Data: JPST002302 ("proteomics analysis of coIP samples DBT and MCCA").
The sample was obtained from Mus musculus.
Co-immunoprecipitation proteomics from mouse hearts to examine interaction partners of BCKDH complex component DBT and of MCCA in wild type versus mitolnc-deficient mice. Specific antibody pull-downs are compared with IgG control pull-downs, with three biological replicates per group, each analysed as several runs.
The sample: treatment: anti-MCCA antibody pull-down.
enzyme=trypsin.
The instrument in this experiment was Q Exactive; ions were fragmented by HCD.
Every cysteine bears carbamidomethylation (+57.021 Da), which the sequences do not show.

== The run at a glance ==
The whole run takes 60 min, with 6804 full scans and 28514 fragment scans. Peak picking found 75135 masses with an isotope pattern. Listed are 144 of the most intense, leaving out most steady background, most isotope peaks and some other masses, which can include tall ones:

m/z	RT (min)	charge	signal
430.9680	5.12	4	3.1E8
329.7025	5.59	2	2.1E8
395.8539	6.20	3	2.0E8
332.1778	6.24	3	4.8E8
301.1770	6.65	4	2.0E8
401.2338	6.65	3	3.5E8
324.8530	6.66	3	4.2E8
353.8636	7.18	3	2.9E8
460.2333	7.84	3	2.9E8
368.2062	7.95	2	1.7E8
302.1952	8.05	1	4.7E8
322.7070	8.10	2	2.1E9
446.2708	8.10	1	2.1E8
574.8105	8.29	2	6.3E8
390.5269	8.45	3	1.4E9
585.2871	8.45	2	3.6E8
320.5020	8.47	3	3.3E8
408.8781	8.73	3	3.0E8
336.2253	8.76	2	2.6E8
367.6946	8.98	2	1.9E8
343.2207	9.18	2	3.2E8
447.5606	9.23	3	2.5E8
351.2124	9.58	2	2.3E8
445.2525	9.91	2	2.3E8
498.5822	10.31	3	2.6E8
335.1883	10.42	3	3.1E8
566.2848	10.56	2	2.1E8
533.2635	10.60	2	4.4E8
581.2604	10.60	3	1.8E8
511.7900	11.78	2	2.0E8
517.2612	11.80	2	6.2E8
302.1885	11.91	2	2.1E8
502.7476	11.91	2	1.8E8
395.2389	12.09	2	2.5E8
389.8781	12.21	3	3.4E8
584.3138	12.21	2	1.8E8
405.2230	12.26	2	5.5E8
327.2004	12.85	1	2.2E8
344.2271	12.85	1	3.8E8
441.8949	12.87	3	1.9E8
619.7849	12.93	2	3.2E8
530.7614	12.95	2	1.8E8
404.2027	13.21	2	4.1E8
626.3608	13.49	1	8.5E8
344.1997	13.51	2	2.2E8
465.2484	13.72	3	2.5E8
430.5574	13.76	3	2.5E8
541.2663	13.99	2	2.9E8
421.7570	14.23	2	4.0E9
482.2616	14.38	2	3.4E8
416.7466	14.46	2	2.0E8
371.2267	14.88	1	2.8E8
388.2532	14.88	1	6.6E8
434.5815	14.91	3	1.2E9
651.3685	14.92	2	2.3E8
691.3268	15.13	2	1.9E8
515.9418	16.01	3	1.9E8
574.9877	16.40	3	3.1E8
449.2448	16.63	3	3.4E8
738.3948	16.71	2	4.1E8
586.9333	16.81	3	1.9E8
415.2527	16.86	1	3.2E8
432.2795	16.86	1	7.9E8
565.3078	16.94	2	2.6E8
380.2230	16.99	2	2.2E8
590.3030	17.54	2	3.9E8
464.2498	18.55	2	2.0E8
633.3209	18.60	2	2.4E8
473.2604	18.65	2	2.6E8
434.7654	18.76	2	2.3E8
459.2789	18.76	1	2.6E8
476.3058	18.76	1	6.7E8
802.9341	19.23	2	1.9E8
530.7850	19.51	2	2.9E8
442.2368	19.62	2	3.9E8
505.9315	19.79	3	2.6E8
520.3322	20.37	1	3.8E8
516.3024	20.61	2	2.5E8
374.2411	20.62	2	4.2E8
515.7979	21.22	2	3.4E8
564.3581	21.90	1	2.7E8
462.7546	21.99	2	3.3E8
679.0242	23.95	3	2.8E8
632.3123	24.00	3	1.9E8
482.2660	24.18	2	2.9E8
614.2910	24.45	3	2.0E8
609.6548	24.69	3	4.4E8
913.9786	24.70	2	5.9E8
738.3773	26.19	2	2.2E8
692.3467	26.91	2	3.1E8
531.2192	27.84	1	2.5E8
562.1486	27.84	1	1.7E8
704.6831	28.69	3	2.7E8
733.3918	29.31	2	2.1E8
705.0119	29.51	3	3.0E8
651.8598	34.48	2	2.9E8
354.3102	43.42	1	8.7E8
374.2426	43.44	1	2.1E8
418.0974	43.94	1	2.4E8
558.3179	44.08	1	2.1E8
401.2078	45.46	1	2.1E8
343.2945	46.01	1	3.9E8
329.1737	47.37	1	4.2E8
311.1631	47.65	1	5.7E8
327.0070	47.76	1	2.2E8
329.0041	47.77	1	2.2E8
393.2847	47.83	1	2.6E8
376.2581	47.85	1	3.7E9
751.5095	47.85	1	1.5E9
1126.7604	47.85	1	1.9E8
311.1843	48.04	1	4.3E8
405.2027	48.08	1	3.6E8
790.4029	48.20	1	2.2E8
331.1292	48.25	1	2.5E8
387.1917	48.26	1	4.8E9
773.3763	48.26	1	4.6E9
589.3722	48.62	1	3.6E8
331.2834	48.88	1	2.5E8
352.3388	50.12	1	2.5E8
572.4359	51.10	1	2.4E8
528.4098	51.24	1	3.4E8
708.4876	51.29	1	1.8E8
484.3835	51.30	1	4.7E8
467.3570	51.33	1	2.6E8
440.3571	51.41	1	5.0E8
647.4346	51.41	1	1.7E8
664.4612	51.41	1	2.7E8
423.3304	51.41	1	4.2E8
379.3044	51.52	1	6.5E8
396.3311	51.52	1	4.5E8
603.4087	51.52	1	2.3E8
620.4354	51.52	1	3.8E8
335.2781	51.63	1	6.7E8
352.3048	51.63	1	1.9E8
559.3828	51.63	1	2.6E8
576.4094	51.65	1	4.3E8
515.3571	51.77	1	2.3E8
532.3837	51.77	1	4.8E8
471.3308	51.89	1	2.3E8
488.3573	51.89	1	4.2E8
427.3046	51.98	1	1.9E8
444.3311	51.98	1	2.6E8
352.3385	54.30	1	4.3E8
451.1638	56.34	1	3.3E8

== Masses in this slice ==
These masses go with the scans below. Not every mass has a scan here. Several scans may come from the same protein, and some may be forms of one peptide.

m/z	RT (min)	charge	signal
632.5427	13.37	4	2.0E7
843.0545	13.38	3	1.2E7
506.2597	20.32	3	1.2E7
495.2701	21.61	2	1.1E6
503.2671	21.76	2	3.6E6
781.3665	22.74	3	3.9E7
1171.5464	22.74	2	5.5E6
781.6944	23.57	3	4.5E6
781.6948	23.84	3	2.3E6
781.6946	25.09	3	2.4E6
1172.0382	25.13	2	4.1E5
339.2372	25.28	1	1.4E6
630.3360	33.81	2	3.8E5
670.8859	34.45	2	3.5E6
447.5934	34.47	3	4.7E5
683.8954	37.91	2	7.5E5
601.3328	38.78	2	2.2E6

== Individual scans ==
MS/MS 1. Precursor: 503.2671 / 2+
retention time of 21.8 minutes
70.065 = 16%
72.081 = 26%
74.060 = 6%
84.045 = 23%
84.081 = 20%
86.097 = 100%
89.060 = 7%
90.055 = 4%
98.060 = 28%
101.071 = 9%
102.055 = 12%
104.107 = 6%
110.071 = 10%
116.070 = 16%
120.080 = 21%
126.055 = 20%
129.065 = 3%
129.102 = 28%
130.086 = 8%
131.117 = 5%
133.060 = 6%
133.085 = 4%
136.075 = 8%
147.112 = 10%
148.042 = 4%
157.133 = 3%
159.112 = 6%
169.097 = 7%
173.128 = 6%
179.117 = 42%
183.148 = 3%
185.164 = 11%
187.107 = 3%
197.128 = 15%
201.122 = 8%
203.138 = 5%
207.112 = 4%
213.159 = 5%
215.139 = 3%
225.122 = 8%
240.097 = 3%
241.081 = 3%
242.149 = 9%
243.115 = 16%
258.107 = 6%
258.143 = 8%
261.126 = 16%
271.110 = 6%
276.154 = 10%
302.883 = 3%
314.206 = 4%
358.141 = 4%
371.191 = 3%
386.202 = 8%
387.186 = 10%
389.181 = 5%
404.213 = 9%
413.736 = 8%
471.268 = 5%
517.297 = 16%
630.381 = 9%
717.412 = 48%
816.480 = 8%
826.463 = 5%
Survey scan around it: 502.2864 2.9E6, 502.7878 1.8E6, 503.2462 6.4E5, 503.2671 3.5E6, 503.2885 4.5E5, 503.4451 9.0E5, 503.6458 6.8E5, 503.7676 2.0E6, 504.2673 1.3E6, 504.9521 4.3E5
Possible peptides: {"[Acetyl]-M[Oxidation]VSLLQEK": 0.90}
Protein: Myosin-6 (Myh6, Q02566) (or a close relative)
Fragment ions:
m/z 147.112: y1
m/z 276.154: y2
m/z 404.213: y3
m/z 517.297: y4
m/z 630.381: y5
m/z 717.412: y6
m/z 816.480: y7
m/z 129.102: y1-H2O
m/z 130.086: y1-NH3
m/z 258.143: y2-H2O
m/z 386.202: y3-H2O
m/z 387.186: y3-NH3
m/z 225.122: b2-CH4SO
m/z 271.110: b2-H2O
m/z 358.141: b3-H2O
m/z 261.126: a2
m/z 471.268: precursor-CH4SO²⁺
m/z 314.206: internal-SLL
m/z 371.191: internal-LQE
m/z 72.081: Imm-V
m/z 84.045: Imm-E-H2O
m/z 84.081: Imm-K-NH3
m/z 86.097: Imm-L/I
m/z 101.071: Imm-Q
m/z 102.055: Imm-E

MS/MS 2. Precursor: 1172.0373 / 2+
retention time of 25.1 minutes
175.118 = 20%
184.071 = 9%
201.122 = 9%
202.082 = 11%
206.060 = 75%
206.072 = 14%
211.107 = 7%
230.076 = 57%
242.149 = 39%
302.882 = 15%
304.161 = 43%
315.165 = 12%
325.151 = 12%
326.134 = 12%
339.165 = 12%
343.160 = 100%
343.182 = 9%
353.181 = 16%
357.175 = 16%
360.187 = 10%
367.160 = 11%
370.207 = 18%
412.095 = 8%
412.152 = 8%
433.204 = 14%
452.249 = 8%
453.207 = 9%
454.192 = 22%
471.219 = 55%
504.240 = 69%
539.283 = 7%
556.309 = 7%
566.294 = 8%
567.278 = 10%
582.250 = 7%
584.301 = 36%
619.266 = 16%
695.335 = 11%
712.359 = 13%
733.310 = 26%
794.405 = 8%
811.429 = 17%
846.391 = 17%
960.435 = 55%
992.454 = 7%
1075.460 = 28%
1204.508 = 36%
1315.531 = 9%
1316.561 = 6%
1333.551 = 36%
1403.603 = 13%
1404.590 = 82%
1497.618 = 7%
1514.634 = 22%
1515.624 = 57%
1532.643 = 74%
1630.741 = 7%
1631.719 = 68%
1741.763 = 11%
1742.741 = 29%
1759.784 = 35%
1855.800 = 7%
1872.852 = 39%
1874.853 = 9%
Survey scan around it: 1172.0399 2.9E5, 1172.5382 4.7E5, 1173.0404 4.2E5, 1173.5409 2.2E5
Possible peptides: {"NDLQLQVQAEQ[Deamidated]DNLNDAEER": 0.99}
Protein: Myosin-6 (Myh6, Q02566)
Fragment ions:
m/z 175.118: y1
m/z 304.161: y2
m/z 433.204: y3
m/z 504.240: y4
m/z 619.266: y5
m/z 733.310: y6
m/z 846.391: y7
m/z 960.435: y8
m/z 1075.460: y9
m/z 1204.508: y10
m/z 1333.551: y11
m/z 1404.590: y12
m/z 1532.643: y13
m/z 1631.719: y14
m/z 1759.784: y15
m/z 1872.852: y16
m/z 230.076: b2
m/z 343.160: b3
m/z 471.219: b4
m/z 584.301: b5
m/z 712.359: b6
m/z 811.429: b7
m/z 1315.531: y11-H2O
m/z 1514.634: y13-H2O
m/z 1515.624: y13-NH3
m/z 1741.763: y15-H2O
m/z 1742.741: y15-NH3
m/z 992.454: y17-NH3²⁺
m/z 325.151: b3-H2O
m/z 326.134: b3-NH3
m/z 453.207: b4-H2O
m/z 454.192: b4-NH3
m/z 566.294: b5-H2O
m/z 567.278: b5-NH3
m/z 695.335: b6-NH3
m/z 794.405: b7-NH3
m/z 202.082: a2
m/z 315.165: a3
m/z 556.309: a5
m/z 242.149: internal-LQ
m/z 357.175: internal-DLQ
m/z 370.207: internal-QLQ

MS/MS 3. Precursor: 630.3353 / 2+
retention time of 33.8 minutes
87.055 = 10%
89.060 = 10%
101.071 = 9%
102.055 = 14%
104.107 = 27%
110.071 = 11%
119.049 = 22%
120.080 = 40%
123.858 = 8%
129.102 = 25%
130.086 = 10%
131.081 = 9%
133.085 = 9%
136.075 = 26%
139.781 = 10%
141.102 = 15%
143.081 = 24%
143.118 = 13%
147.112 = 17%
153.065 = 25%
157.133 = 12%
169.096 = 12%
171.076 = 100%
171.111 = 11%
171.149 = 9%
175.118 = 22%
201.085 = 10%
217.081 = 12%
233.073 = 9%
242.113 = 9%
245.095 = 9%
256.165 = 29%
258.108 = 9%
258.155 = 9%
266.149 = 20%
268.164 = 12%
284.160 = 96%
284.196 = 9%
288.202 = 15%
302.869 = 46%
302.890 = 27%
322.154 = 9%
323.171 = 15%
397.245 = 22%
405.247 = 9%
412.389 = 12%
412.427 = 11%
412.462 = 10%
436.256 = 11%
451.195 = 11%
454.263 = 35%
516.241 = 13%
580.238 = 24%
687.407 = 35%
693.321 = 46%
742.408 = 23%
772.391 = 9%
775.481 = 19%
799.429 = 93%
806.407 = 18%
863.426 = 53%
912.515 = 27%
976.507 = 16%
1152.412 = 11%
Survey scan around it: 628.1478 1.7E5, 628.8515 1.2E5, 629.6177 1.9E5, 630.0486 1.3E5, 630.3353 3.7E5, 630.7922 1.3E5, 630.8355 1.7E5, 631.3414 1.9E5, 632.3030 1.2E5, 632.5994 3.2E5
Possible peptides: {"[Acetyl]-AGLLGLLEEM[Oxidation]R": 0.85, "another sequence or form": 0.15}
Protein: Myosin-6 (Myh6, Q02566) (or a close relative)
Fragment ions:
m/z 175.118: y1
m/z 322.154: y2
m/z 451.195: y3
m/z 580.238: y4
m/z 693.321: y5
m/z 806.407: y6
m/z 863.426: y7
m/z 976.507: y8
m/z 171.076: b2
m/z 284.160: b3
m/z 397.245: b4
m/z 454.263: b5
m/z 258.155: y2-CH4SO
m/z 516.241: y4-CH4SO
m/z 742.408: y6-CH4SO
m/z 799.429: y7-CH4SO
m/z 912.515: y8-CH4SO
m/z 153.065: b2-H2O
m/z 266.149: b3-H2O
m/z 436.256: b5-H2O
m/z 143.081: a2
m/z 256.165: a3
m/z 143.118: internal-GL-CO
m/z 171.111: internal-GL
m/z 284.196: internal-GLL
m/z 102.055: Imm-E

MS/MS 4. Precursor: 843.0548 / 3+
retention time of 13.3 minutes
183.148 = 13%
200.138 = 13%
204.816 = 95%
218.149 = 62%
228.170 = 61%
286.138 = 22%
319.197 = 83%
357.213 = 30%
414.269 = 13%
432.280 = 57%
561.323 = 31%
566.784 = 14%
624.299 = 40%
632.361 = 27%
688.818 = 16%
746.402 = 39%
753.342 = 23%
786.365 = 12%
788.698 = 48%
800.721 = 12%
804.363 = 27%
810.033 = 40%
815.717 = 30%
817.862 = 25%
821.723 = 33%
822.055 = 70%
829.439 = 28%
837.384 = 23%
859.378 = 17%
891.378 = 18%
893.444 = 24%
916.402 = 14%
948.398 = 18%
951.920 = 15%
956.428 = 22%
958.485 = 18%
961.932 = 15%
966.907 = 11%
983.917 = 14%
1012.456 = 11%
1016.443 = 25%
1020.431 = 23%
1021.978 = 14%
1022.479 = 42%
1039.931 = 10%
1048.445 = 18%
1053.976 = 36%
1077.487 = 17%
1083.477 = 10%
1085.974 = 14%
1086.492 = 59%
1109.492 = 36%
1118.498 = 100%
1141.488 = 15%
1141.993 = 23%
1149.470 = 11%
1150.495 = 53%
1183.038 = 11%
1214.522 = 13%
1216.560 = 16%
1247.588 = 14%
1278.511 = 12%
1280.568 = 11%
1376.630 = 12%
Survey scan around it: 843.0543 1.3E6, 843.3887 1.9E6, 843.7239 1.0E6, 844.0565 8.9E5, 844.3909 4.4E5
Possible peptides: {"VKEM[Oxidation]TERLEDEEEM[Oxidation]NAELTAK": 0.99}
Protein: Myosin-6 (Myh6, Q02566) (or a close relative)
Fragment ions:
m/z 218.149: y2
m/z 319.197: y3
m/z 432.280: y4
m/z 561.323: y5
m/z 632.361: y6
m/z 746.402: y7
m/z 893.444: y8
m/z 1022.479: y9
m/z 1280.568: y11
m/z 961.932: y16²⁺
m/z 1012.456: y17²⁺
m/z 1085.974: y18²⁺
m/z 1150.495: y19²⁺
m/z 810.033: y20³⁺
m/z 228.170: b2
m/z 357.213: b3
m/z 566.784: b9²⁺
m/z 1247.588: b10
m/z 624.299: b10²⁺
m/z 1376.630: b11
m/z 688.818: b11²⁺
m/z 753.342: b12²⁺
m/z 817.862: b13²⁺
m/z 891.378: b14²⁺
m/z 948.398: b15²⁺
m/z 983.917: b16²⁺
m/z 1048.445: b17²⁺
m/z 200.138: y2-H2O
m/z 414.269: y4-H2O
m/z 829.439: y8-CH4SO
m/z 958.485: y9-CH4SO
m/z 1216.560: y11-CH4SO
m/z 1053.976: y18-CH4SO²⁺
m/z 1118.498: y19-CH4SO²⁺
m/z 1141.488: y19-H2O²⁺
m/z 1039.931: b17-NH3²⁺
m/z 821.723: precursor-CH4SO³⁺
m/z 837.384: precursor-NH3³⁺
m/z 822.055: precursor-CH4SO³⁺ iso1
m/z 1141.993: y19-H2O²⁺ iso1

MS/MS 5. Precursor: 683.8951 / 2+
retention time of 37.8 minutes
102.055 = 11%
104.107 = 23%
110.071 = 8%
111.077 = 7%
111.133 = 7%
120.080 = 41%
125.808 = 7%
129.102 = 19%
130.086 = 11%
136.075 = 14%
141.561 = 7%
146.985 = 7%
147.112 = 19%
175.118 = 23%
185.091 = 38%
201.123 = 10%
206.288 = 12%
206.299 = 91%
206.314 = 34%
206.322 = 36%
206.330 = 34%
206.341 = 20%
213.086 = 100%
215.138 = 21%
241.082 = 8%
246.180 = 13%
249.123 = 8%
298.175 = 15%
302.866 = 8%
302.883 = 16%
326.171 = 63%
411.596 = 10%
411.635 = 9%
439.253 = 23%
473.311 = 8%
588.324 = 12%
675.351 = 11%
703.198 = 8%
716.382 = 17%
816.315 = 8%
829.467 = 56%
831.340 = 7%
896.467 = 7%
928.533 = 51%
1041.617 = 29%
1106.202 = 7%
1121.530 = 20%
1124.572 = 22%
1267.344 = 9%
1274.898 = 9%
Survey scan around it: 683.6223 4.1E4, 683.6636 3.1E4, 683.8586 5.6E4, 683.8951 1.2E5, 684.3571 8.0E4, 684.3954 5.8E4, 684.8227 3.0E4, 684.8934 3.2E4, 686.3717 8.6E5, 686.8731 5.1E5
Possible peptides: {"[Delta:H(2)C(2)]-DALLVIQWNIR": 0.80, "another sequence or form": 0.20}
Protein: Myosin-6 (Myh6, Q02566), if the peptide is right
Fragment ions:
m/z 175.118: y1
m/z 588.324: y4
m/z 716.382: y5
m/z 829.467: y6
m/z 928.533: y7
m/z 1041.617: y8
m/z 213.086: b2
m/z 326.171: b3
m/z 439.253: b4
m/z 185.091: a2
m/z 298.175: a3

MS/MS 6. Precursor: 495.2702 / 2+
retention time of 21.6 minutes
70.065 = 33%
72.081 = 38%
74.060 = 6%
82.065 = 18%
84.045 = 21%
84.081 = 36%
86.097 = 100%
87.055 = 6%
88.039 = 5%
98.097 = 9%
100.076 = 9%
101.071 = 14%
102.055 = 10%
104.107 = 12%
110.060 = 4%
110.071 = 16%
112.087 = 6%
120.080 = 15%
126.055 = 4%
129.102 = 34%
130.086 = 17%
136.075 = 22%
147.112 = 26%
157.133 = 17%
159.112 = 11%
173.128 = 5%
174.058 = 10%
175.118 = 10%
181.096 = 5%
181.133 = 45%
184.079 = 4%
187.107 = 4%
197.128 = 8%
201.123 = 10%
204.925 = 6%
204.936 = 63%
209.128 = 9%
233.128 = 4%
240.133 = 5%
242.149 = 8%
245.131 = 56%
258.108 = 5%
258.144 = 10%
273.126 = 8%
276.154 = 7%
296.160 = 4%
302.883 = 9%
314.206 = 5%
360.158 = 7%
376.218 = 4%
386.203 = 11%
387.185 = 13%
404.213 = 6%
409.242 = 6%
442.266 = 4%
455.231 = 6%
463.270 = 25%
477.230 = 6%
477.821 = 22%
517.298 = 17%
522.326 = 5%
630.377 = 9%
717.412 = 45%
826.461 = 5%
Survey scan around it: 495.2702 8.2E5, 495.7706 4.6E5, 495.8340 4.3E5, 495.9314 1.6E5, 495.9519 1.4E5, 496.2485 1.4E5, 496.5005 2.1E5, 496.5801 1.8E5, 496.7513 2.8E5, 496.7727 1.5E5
Compared with scan 1, the neutral mass is about 15.99 Da lighter. Shared peaks include scan 1's y1, y2, y3, y4, y5 and y6.
Possible peptides: {"[Delta:H(2)C(2)]-M[Oxidation]VSLLQEK": 0.90}
Protein: Myosin-6 (Myh6, Q02566) (or a close relative)
Fragment ions:
m/z 147.112: y1
m/z 276.154: y2
m/z 404.213: y3
m/z 517.298: y4
m/z 630.377: y5
m/z 717.412: y6
m/z 174.058: b1
m/z 273.126: b2
m/z 360.158: b3
m/z 129.102: y1-H2O
m/z 130.086: y1-NH3
m/z 258.144: y2-H2O
m/z 386.203: y3-H2O
m/z 387.185: y3-NH3
m/z 209.128: b2-CH4SO
m/z 296.160: b3-CH4SO
m/z 409.242: b4-CH4SO
m/z 455.231: b4-H2O
m/z 522.326: b5-CH4SO
m/z 245.131: a2
m/z 463.270: precursor-CH4SO²⁺
m/z 314.206: internal-SLL
m/z 442.266: internal-SLLQ
m/z 72.081: Imm-V
m/z 84.045: Imm-E-H2O
m/z 84.081: Imm-K-NH3
m/z 86.097: Imm-L/I
m/z 101.071: Imm-Q
m/z 102.055: Imm-E

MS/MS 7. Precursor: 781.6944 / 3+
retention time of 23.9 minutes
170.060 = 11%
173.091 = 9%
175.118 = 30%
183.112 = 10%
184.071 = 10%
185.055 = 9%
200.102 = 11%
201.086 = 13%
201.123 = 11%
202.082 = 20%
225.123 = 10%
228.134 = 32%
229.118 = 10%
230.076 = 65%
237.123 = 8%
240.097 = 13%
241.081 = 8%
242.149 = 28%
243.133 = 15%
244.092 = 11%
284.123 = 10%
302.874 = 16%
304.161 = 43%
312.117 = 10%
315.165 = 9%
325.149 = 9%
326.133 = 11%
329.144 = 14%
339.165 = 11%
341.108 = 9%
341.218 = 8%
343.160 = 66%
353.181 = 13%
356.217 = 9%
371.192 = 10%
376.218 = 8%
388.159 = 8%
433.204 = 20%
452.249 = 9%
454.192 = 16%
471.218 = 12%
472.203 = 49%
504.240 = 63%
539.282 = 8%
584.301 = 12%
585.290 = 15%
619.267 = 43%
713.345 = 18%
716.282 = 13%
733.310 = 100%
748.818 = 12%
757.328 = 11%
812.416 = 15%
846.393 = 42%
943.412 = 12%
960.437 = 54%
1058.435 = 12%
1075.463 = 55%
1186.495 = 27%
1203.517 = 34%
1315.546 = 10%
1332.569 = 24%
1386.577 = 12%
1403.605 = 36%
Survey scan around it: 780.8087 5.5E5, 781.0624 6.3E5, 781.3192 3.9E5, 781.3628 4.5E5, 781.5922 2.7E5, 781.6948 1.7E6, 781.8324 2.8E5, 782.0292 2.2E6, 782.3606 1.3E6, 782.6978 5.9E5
The same neutral mass as scan 2, in a different charge state. A modification may sit on another residue here, which would move the fragments between the two sites. Shared peaks include scan 2's y2, y3, y4, y5, y6, y7, y8 and y9.
Possible peptides: {"NDLQLQ[Deamidated]VQAEQDNLNDAEER": 0.50, "NDLQ[Deamidated]LQVQAEQDNLNDAEER": 0.45}
The doubt is over which residue is modified.
Protein: Myosin-6 (Myh6, Q02566)
Fragment ions (first sequence):
m/z 175.118: y1
m/z 304.161: y2
m/z 433.204: y3
m/z 504.240: y4
m/z 619.267: y5
m/z 733.310: y6
m/z 846.393: y7
m/z 960.437: y8
m/z 1075.463: y9
m/z 1203.517: y10
m/z 1332.569: y11
m/z 1403.605: y12
m/z 230.076: b2
m/z 343.160: b3
m/z 471.218: b4
m/z 584.301: b5
m/z 713.345: b6
m/z 812.416: b7
m/z 716.282: y6-NH3
m/z 943.412: y8-NH3
m/z 1058.435: y9-NH3
m/z 1186.495: y10-NH3
m/z 1315.546: y11-NH3
m/z 1386.577: y12-NH3
m/z 757.328: y13-H2O²⁺
m/z 325.149: b3-H2O
m/z 326.133: b3-NH3
m/z 454.192: b4-NH3
m/z 202.082: a2
m/z 315.165: a3
m/z 173.091: internal-AE-CO
m/z 200.102: internal-QA
m/z 201.086: internal-AE
m/z 201.123: internal-DL-CO
m/z 228.134: internal-VQ
m/z 229.118: internal-DL
m/z 242.149: internal-LQ
m/z 243.133: internal-LQ[Deamidated]
m/z 244.092: internal-QD
m/z 329.144: internal-QAE
m/z 371.192: internal-QLQ[Deamidated]

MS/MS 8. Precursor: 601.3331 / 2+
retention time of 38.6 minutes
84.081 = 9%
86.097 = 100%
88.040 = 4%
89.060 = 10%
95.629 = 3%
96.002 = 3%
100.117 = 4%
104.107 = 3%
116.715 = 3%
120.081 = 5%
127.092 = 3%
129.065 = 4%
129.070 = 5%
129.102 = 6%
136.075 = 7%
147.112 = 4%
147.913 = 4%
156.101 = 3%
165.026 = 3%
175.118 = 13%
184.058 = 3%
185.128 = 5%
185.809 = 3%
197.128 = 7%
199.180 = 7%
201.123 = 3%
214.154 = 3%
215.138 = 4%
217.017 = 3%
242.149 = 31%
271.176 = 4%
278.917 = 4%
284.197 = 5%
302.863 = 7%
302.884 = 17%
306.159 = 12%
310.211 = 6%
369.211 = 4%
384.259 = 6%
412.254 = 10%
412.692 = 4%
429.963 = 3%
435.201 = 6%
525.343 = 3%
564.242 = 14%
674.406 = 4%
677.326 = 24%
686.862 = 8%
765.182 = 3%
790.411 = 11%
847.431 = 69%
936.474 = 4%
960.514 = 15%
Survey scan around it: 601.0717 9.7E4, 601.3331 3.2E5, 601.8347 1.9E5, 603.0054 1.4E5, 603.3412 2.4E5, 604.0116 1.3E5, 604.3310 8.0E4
Possible peptides: {"AGLLGLLEEMR": 0.99}
Protein: Myosin-6 (Myh6, Q02566) (or a close relative)
Fragment ions:
m/z 175.118: y1
m/z 306.159: y2
m/z 435.201: y3
m/z 564.242: y4
m/z 677.326: y5
m/z 790.411: y6
m/z 847.431: y7
m/z 960.514: y8
m/z 129.065: b2
m/z 242.149: b3
m/z 412.254: b5
m/z 525.343: b6
m/z 214.154: a3
m/z 384.259: a5
m/z 284.197: internal-GLL
m/z 86.097: Imm-L/I

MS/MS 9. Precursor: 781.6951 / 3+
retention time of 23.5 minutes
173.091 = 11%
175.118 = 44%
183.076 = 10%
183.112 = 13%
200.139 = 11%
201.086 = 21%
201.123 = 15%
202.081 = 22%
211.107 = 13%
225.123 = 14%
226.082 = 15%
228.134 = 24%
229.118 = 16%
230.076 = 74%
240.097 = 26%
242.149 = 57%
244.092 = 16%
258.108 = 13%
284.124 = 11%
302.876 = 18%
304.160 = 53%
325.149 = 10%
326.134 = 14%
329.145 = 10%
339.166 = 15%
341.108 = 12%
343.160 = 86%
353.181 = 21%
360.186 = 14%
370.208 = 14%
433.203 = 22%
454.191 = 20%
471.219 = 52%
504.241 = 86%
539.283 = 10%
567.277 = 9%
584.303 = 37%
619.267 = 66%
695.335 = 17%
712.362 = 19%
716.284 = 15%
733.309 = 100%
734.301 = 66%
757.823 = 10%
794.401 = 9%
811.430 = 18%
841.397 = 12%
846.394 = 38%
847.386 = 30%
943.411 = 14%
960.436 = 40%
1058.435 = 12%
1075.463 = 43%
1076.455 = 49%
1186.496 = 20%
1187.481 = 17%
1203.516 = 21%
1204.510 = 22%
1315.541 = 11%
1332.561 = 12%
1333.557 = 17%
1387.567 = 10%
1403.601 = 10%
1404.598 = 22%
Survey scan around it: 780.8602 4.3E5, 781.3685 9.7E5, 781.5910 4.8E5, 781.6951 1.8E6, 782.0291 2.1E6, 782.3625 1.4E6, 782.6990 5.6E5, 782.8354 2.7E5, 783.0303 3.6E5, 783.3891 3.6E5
Possible peptides: {"NDLQLQVQAEQDNLNDAEER via the M+1 peak": 0.45, "NDLQLQVQ[Deamidated]AEQDNLNDAEER": 0.25, "NDLQLQVQAEQ[Deamidated]DNLNDAEER": 0.15}
Protein: Myosin-6 (Myh6, Q02566)
Fragment ions (first sequence):
m/z 175.118: y1
m/z 304.160: y2
m/z 433.203: y3
m/z 504.241: y4
m/z 619.267: y5
m/z 733.309: y6
m/z 846.394: y7
m/z 960.436: y8
m/z 1075.463: y9
m/z 1203.516: y10
m/z 1332.561: y11
m/z 1403.601: y12
m/z 230.076: b2
m/z 343.160: b3
m/z 471.219: b4
m/z 584.303: b5
m/z 712.362: b6
m/z 811.430: b7
m/z 716.284: y6-NH3
m/z 943.411: y8-NH3
m/z 1058.435: y9-NH3
m/z 1186.496: y10-NH3
m/z 1315.541: y11-NH3
m/z 757.823: y13-NH3²⁺
m/z 325.149: b3-H2O
m/z 326.134: b3-NH3
m/z 454.191: b4-NH3
m/z 567.277: b5-NH3
m/z 695.335: b6-NH3
m/z 794.401: b7-NH3
m/z 202.081: a2
m/z 173.091: internal-AE-CO
m/z 183.076: internal-AE-H2O
m/z 200.139: internal-QV-CO
m/z 201.086: internal-AE
m/z 201.123: internal-DL-CO
m/z 228.134: internal-QV
m/z 229.118: internal-DL
m/z 240.097: internal-EQ-H2O
m/z 242.149: internal-LQ
m/z 244.092: internal-QD
m/z 258.108: internal-EQ
m/z 329.145: internal-QAE
m/z 370.208: internal-QLQ
m/z 1204.510: y10 iso1
m/z 1333.557: y11 iso1
m/z 1404.598: y12 iso1

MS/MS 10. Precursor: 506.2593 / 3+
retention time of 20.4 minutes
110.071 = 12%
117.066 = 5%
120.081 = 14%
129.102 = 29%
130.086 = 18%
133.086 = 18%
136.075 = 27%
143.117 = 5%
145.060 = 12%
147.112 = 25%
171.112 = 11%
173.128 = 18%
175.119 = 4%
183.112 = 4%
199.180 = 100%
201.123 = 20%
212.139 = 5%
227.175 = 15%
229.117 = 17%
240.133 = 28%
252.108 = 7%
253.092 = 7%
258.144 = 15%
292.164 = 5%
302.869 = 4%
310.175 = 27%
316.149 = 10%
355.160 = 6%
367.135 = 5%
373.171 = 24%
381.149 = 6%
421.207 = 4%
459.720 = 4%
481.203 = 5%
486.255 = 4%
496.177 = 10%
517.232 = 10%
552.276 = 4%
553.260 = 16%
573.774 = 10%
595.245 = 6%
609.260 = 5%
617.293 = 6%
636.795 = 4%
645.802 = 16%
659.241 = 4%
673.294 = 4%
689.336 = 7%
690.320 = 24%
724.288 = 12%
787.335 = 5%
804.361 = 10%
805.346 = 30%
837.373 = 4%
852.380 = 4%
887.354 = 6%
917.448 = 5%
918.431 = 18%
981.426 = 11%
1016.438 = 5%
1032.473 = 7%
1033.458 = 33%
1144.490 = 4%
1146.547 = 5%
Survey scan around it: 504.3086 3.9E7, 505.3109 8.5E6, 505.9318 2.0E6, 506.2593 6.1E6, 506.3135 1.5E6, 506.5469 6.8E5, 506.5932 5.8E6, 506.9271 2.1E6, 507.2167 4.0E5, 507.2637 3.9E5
Possible peptides: {"LLGSLDIDHNQ[Deamidated]YK": 0.60, "LLGSLDIDHN[Deamidated]QYK": 0.35}
The doubt is over which residue is modified.
Protein: Myosin-6 (Myh6, Q02566) (or a close relative)
Fragment ions (first sequence):
m/z 147.112: y1
m/z 310.175: y2
m/z 553.260: y4
m/z 690.320: y5
m/z 805.346: y6
m/z 918.431: y7
m/z 459.720: y7²⁺
m/z 1033.458: y8
m/z 517.232: y8²⁺
m/z 1146.547: y9
m/z 573.774: y9²⁺
m/z 617.293: y10²⁺
m/z 645.802: y11²⁺
m/z 227.175: b2
m/z 129.102: y1-H2O
m/z 130.086: y1-NH3
m/z 292.164: y2-H2O
m/z 421.207: y3-H2O
m/z 673.294: y5-NH3
m/z 787.335: y6-H2O
m/z 1016.438: y8-NH3
m/z 636.795: y11-H2O²⁺
m/z 199.180: a2
m/z 117.066: internal-GS-CO
m/z 143.117: internal-LG-CO
m/z 145.060: internal-GS
m/z 171.112: internal-LG
m/z 173.128: internal-SL-CO
m/z 183.112: internal-SL-H2O
m/z 201.123: internal-SL
m/z 229.117: internal-LD
m/z 240.133: internal-LGS-H2O
m/z 252.108: internal-HN
m/z 253.092: internal-DH
m/z 258.144: internal-LGS
m/z 316.149: internal-SLD
m/z 367.135: internal-DHN
m/z 373.171: internal-GSLD
m/z 381.149: internal-HNQ[Deamidated]
m/z 481.203: internal-DIDH
m/z 496.177: internal-DHNQ[Deamidated]
m/z 110.071: Imm-H
m/z 136.075: Imm-Y

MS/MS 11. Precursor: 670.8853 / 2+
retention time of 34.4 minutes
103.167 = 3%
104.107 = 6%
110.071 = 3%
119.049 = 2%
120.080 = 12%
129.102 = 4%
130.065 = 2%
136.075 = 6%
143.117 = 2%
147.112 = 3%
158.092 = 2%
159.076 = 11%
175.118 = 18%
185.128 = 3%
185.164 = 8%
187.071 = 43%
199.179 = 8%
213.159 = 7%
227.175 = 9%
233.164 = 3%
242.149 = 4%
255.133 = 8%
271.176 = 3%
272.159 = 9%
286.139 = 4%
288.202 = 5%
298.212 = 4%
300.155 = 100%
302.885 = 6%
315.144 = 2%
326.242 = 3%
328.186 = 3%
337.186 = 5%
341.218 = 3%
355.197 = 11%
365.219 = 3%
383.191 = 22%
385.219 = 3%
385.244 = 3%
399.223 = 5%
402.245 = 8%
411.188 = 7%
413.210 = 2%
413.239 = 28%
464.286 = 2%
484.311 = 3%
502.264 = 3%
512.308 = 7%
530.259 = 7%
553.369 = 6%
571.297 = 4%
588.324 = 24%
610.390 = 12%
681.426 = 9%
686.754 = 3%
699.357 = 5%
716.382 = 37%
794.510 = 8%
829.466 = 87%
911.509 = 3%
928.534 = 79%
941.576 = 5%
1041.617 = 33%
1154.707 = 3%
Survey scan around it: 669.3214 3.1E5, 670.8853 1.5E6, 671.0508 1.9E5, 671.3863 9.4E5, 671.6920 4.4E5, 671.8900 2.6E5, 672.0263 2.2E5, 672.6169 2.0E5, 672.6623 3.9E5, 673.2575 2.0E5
Possible peptides: {"DALLVIQWNIR": 0.99}
Protein: Myosin-6 (Myh6, Q02566)
Fragment ions:
m/z 175.118: y1
m/z 288.202: y2
m/z 402.245: y3
m/z 588.324: y4
m/z 716.382: y5
m/z 829.466: y6
m/z 928.534: y7
m/z 1041.617: y8
m/z 1154.707: y9
m/z 187.071: b2
m/z 300.155: b3
m/z 413.239: b4
m/z 512.308: b5
m/z 158.092: y1-NH3
m/z 271.176: y2-NH3
m/z 385.219: y3-NH3
m/z 571.297: y4-NH3
m/z 699.357: y5-NH3
m/z 911.509: y7-NH3
m/z 159.076: a2
m/z 272.159: a3
m/z 385.244: a4
m/z 484.311: a5
m/z 185.128: internal-AL
m/z 185.164: internal-LV-CO
m/z 199.179: internal-LL-CO
m/z 213.159: internal-LV
m/z 227.175: internal-LL
m/z 242.149: internal-IQ
m/z 298.212: internal-ALL
m/z 315.144: internal-QW
m/z 326.242: internal-LLV
m/z 341.218: internal-VIQ

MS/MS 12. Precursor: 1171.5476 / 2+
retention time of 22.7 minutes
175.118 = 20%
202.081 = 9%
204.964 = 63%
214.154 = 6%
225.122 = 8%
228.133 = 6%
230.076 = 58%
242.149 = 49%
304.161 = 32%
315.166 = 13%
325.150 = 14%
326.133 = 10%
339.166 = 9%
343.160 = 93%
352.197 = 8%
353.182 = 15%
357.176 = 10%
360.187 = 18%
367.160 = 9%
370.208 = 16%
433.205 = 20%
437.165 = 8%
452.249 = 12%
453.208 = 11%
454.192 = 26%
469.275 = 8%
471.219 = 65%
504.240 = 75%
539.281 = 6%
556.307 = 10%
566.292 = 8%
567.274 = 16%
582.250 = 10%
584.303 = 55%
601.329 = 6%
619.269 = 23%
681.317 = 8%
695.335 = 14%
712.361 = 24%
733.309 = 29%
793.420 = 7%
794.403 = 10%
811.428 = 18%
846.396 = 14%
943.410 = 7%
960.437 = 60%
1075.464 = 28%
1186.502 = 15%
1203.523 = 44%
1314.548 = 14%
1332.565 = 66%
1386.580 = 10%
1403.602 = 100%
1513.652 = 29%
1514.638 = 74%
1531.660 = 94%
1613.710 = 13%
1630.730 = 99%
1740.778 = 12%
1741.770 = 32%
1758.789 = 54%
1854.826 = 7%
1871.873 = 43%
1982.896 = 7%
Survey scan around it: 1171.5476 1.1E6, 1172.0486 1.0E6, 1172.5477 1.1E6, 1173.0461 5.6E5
Relative to scan 2, the neutral mass is about 0.98 Da lighter. Shared peaks include that scan's y2, y3, y4, y5, y6, y7, y8 and y9. Moved by the same mass: that scan's y10 to 1203.523, y11 to 1332.565, y12 to 1403.602, y13 to 1531.660, y14 to 1630.730.
Possible peptides: {"NDLQLQVQAEQDNLNDAEER": 0.99}
Protein: Myosin-6 (Myh6, Q02566)
Fragment ions:
m/z 175.118: y1
m/z 304.161: y2
m/z 433.205: y3
m/z 504.240: y4
m/z 619.269: y5
m/z 733.309: y6
m/z 846.396: y7
m/z 960.437: y8
m/z 1075.464: y9
m/z 1203.523: y10
m/z 1332.565: y11
m/z 1403.602: y12
m/z 1531.660: y13
m/z 1630.730: y14
m/z 1758.789: y15
m/z 1871.873: y16
m/z 230.076: b2
m/z 343.160: b3
m/z 471.219: b4
m/z 584.303: b5
m/z 712.361: b6
m/z 811.428: b7
m/z 943.410: y8-NH3
m/z 1186.502: y10-NH3
m/z 1314.548: y11-H2O
m/z 1386.580: y12-NH3
m/z 1513.652: y13-H2O
m/z 1514.638: y13-NH3
m/z 1613.710: y14-NH3
m/z 1740.778: y15-H2O
m/z 1741.770: y15-NH3
m/z 1982.896: y17-NH3
m/z 325.150: b3-H2O
m/z 326.133: b3-NH3
m/z 453.208: b4-H2O
m/z 454.192: b4-NH3
m/z 566.292: b5-H2O
m/z 567.274: b5-NH3
m/z 695.335: b6-NH3
m/z 793.420: b7-H2O
m/z 794.403: b7-NH3
m/z 202.081: a2
m/z 315.166: a3
m/z 556.307: a5
m/z 214.154: internal-LQ-CO
m/z 228.133: internal-QV
m/z 242.149: internal-LQ
m/z 357.176: internal-DLQ
m/z 370.208: internal-QLQ
m/z 469.275: internal-QLQV

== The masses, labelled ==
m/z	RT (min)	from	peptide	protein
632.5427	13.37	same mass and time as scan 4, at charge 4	VKEM[Oxidation]TERLEDEEEM[Oxidation]NAELTAK	Myh6 (or a close relative)
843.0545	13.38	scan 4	VKEM[Oxidation]TERLEDEEEM[Oxidation]NAELTAK	Myh6 (or a close relative)
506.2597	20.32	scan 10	LLGSLDIDHNQ[Deamidated]YK (site uncertain)	Myh6 (or a close relative)
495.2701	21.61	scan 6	[Delta:H(2)C(2)]-M[Oxidation]VSLLQEK	Myh6 (or a close relative)
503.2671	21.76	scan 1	[Acetyl]-M[Oxidation]VSLLQEK	Myh6 (or a close relative)
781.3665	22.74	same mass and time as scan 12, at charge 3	NDLQLQVQAEQDNLNDAEER	Myh6
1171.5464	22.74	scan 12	NDLQLQVQAEQDNLNDAEER	Myh6
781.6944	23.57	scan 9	NDLQLQVQAEQDNLNDAEER via the M+1 peak (modification uncertain)	Myh6
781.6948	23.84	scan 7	NDLQLQ[Deamidated]VQAEQDNLNDAEER (site uncertain)	Myh6
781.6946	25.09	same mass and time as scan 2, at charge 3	NDLQLQVQAEQ[Deamidated]DNLNDAEER	Myh6
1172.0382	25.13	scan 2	NDLQLQVQAEQ[Deamidated]DNLNDAEER	Myh6
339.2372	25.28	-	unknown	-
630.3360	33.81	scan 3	[Acetyl]-AGLLGLLEEM[Oxidation]R	Myh6 (or a close relative)
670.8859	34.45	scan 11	DALLVIQWNIR	Myh6
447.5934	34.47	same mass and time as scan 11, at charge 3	DALLVIQWNIR	Myh6
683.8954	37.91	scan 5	[Delta:H(2)C(2)]-DALLVIQWNIR (uncertain)	Myh6, if the peptide is right
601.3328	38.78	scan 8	AGLLGLLEEMR	Myh6 (or a close relative)

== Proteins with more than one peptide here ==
- Scans 1, 2, 3, 4, 6, 7, 8, 9, 10, 11 and 12: 6 peptides of Myosin-6 (Myh6, Q02566). These scans cover residues 747-759, 769-779, 811-821, 879-906 and 921-941 of its 1938 residues. 4 of the peptides could also come from a close relative. Scan 5 may belong here too.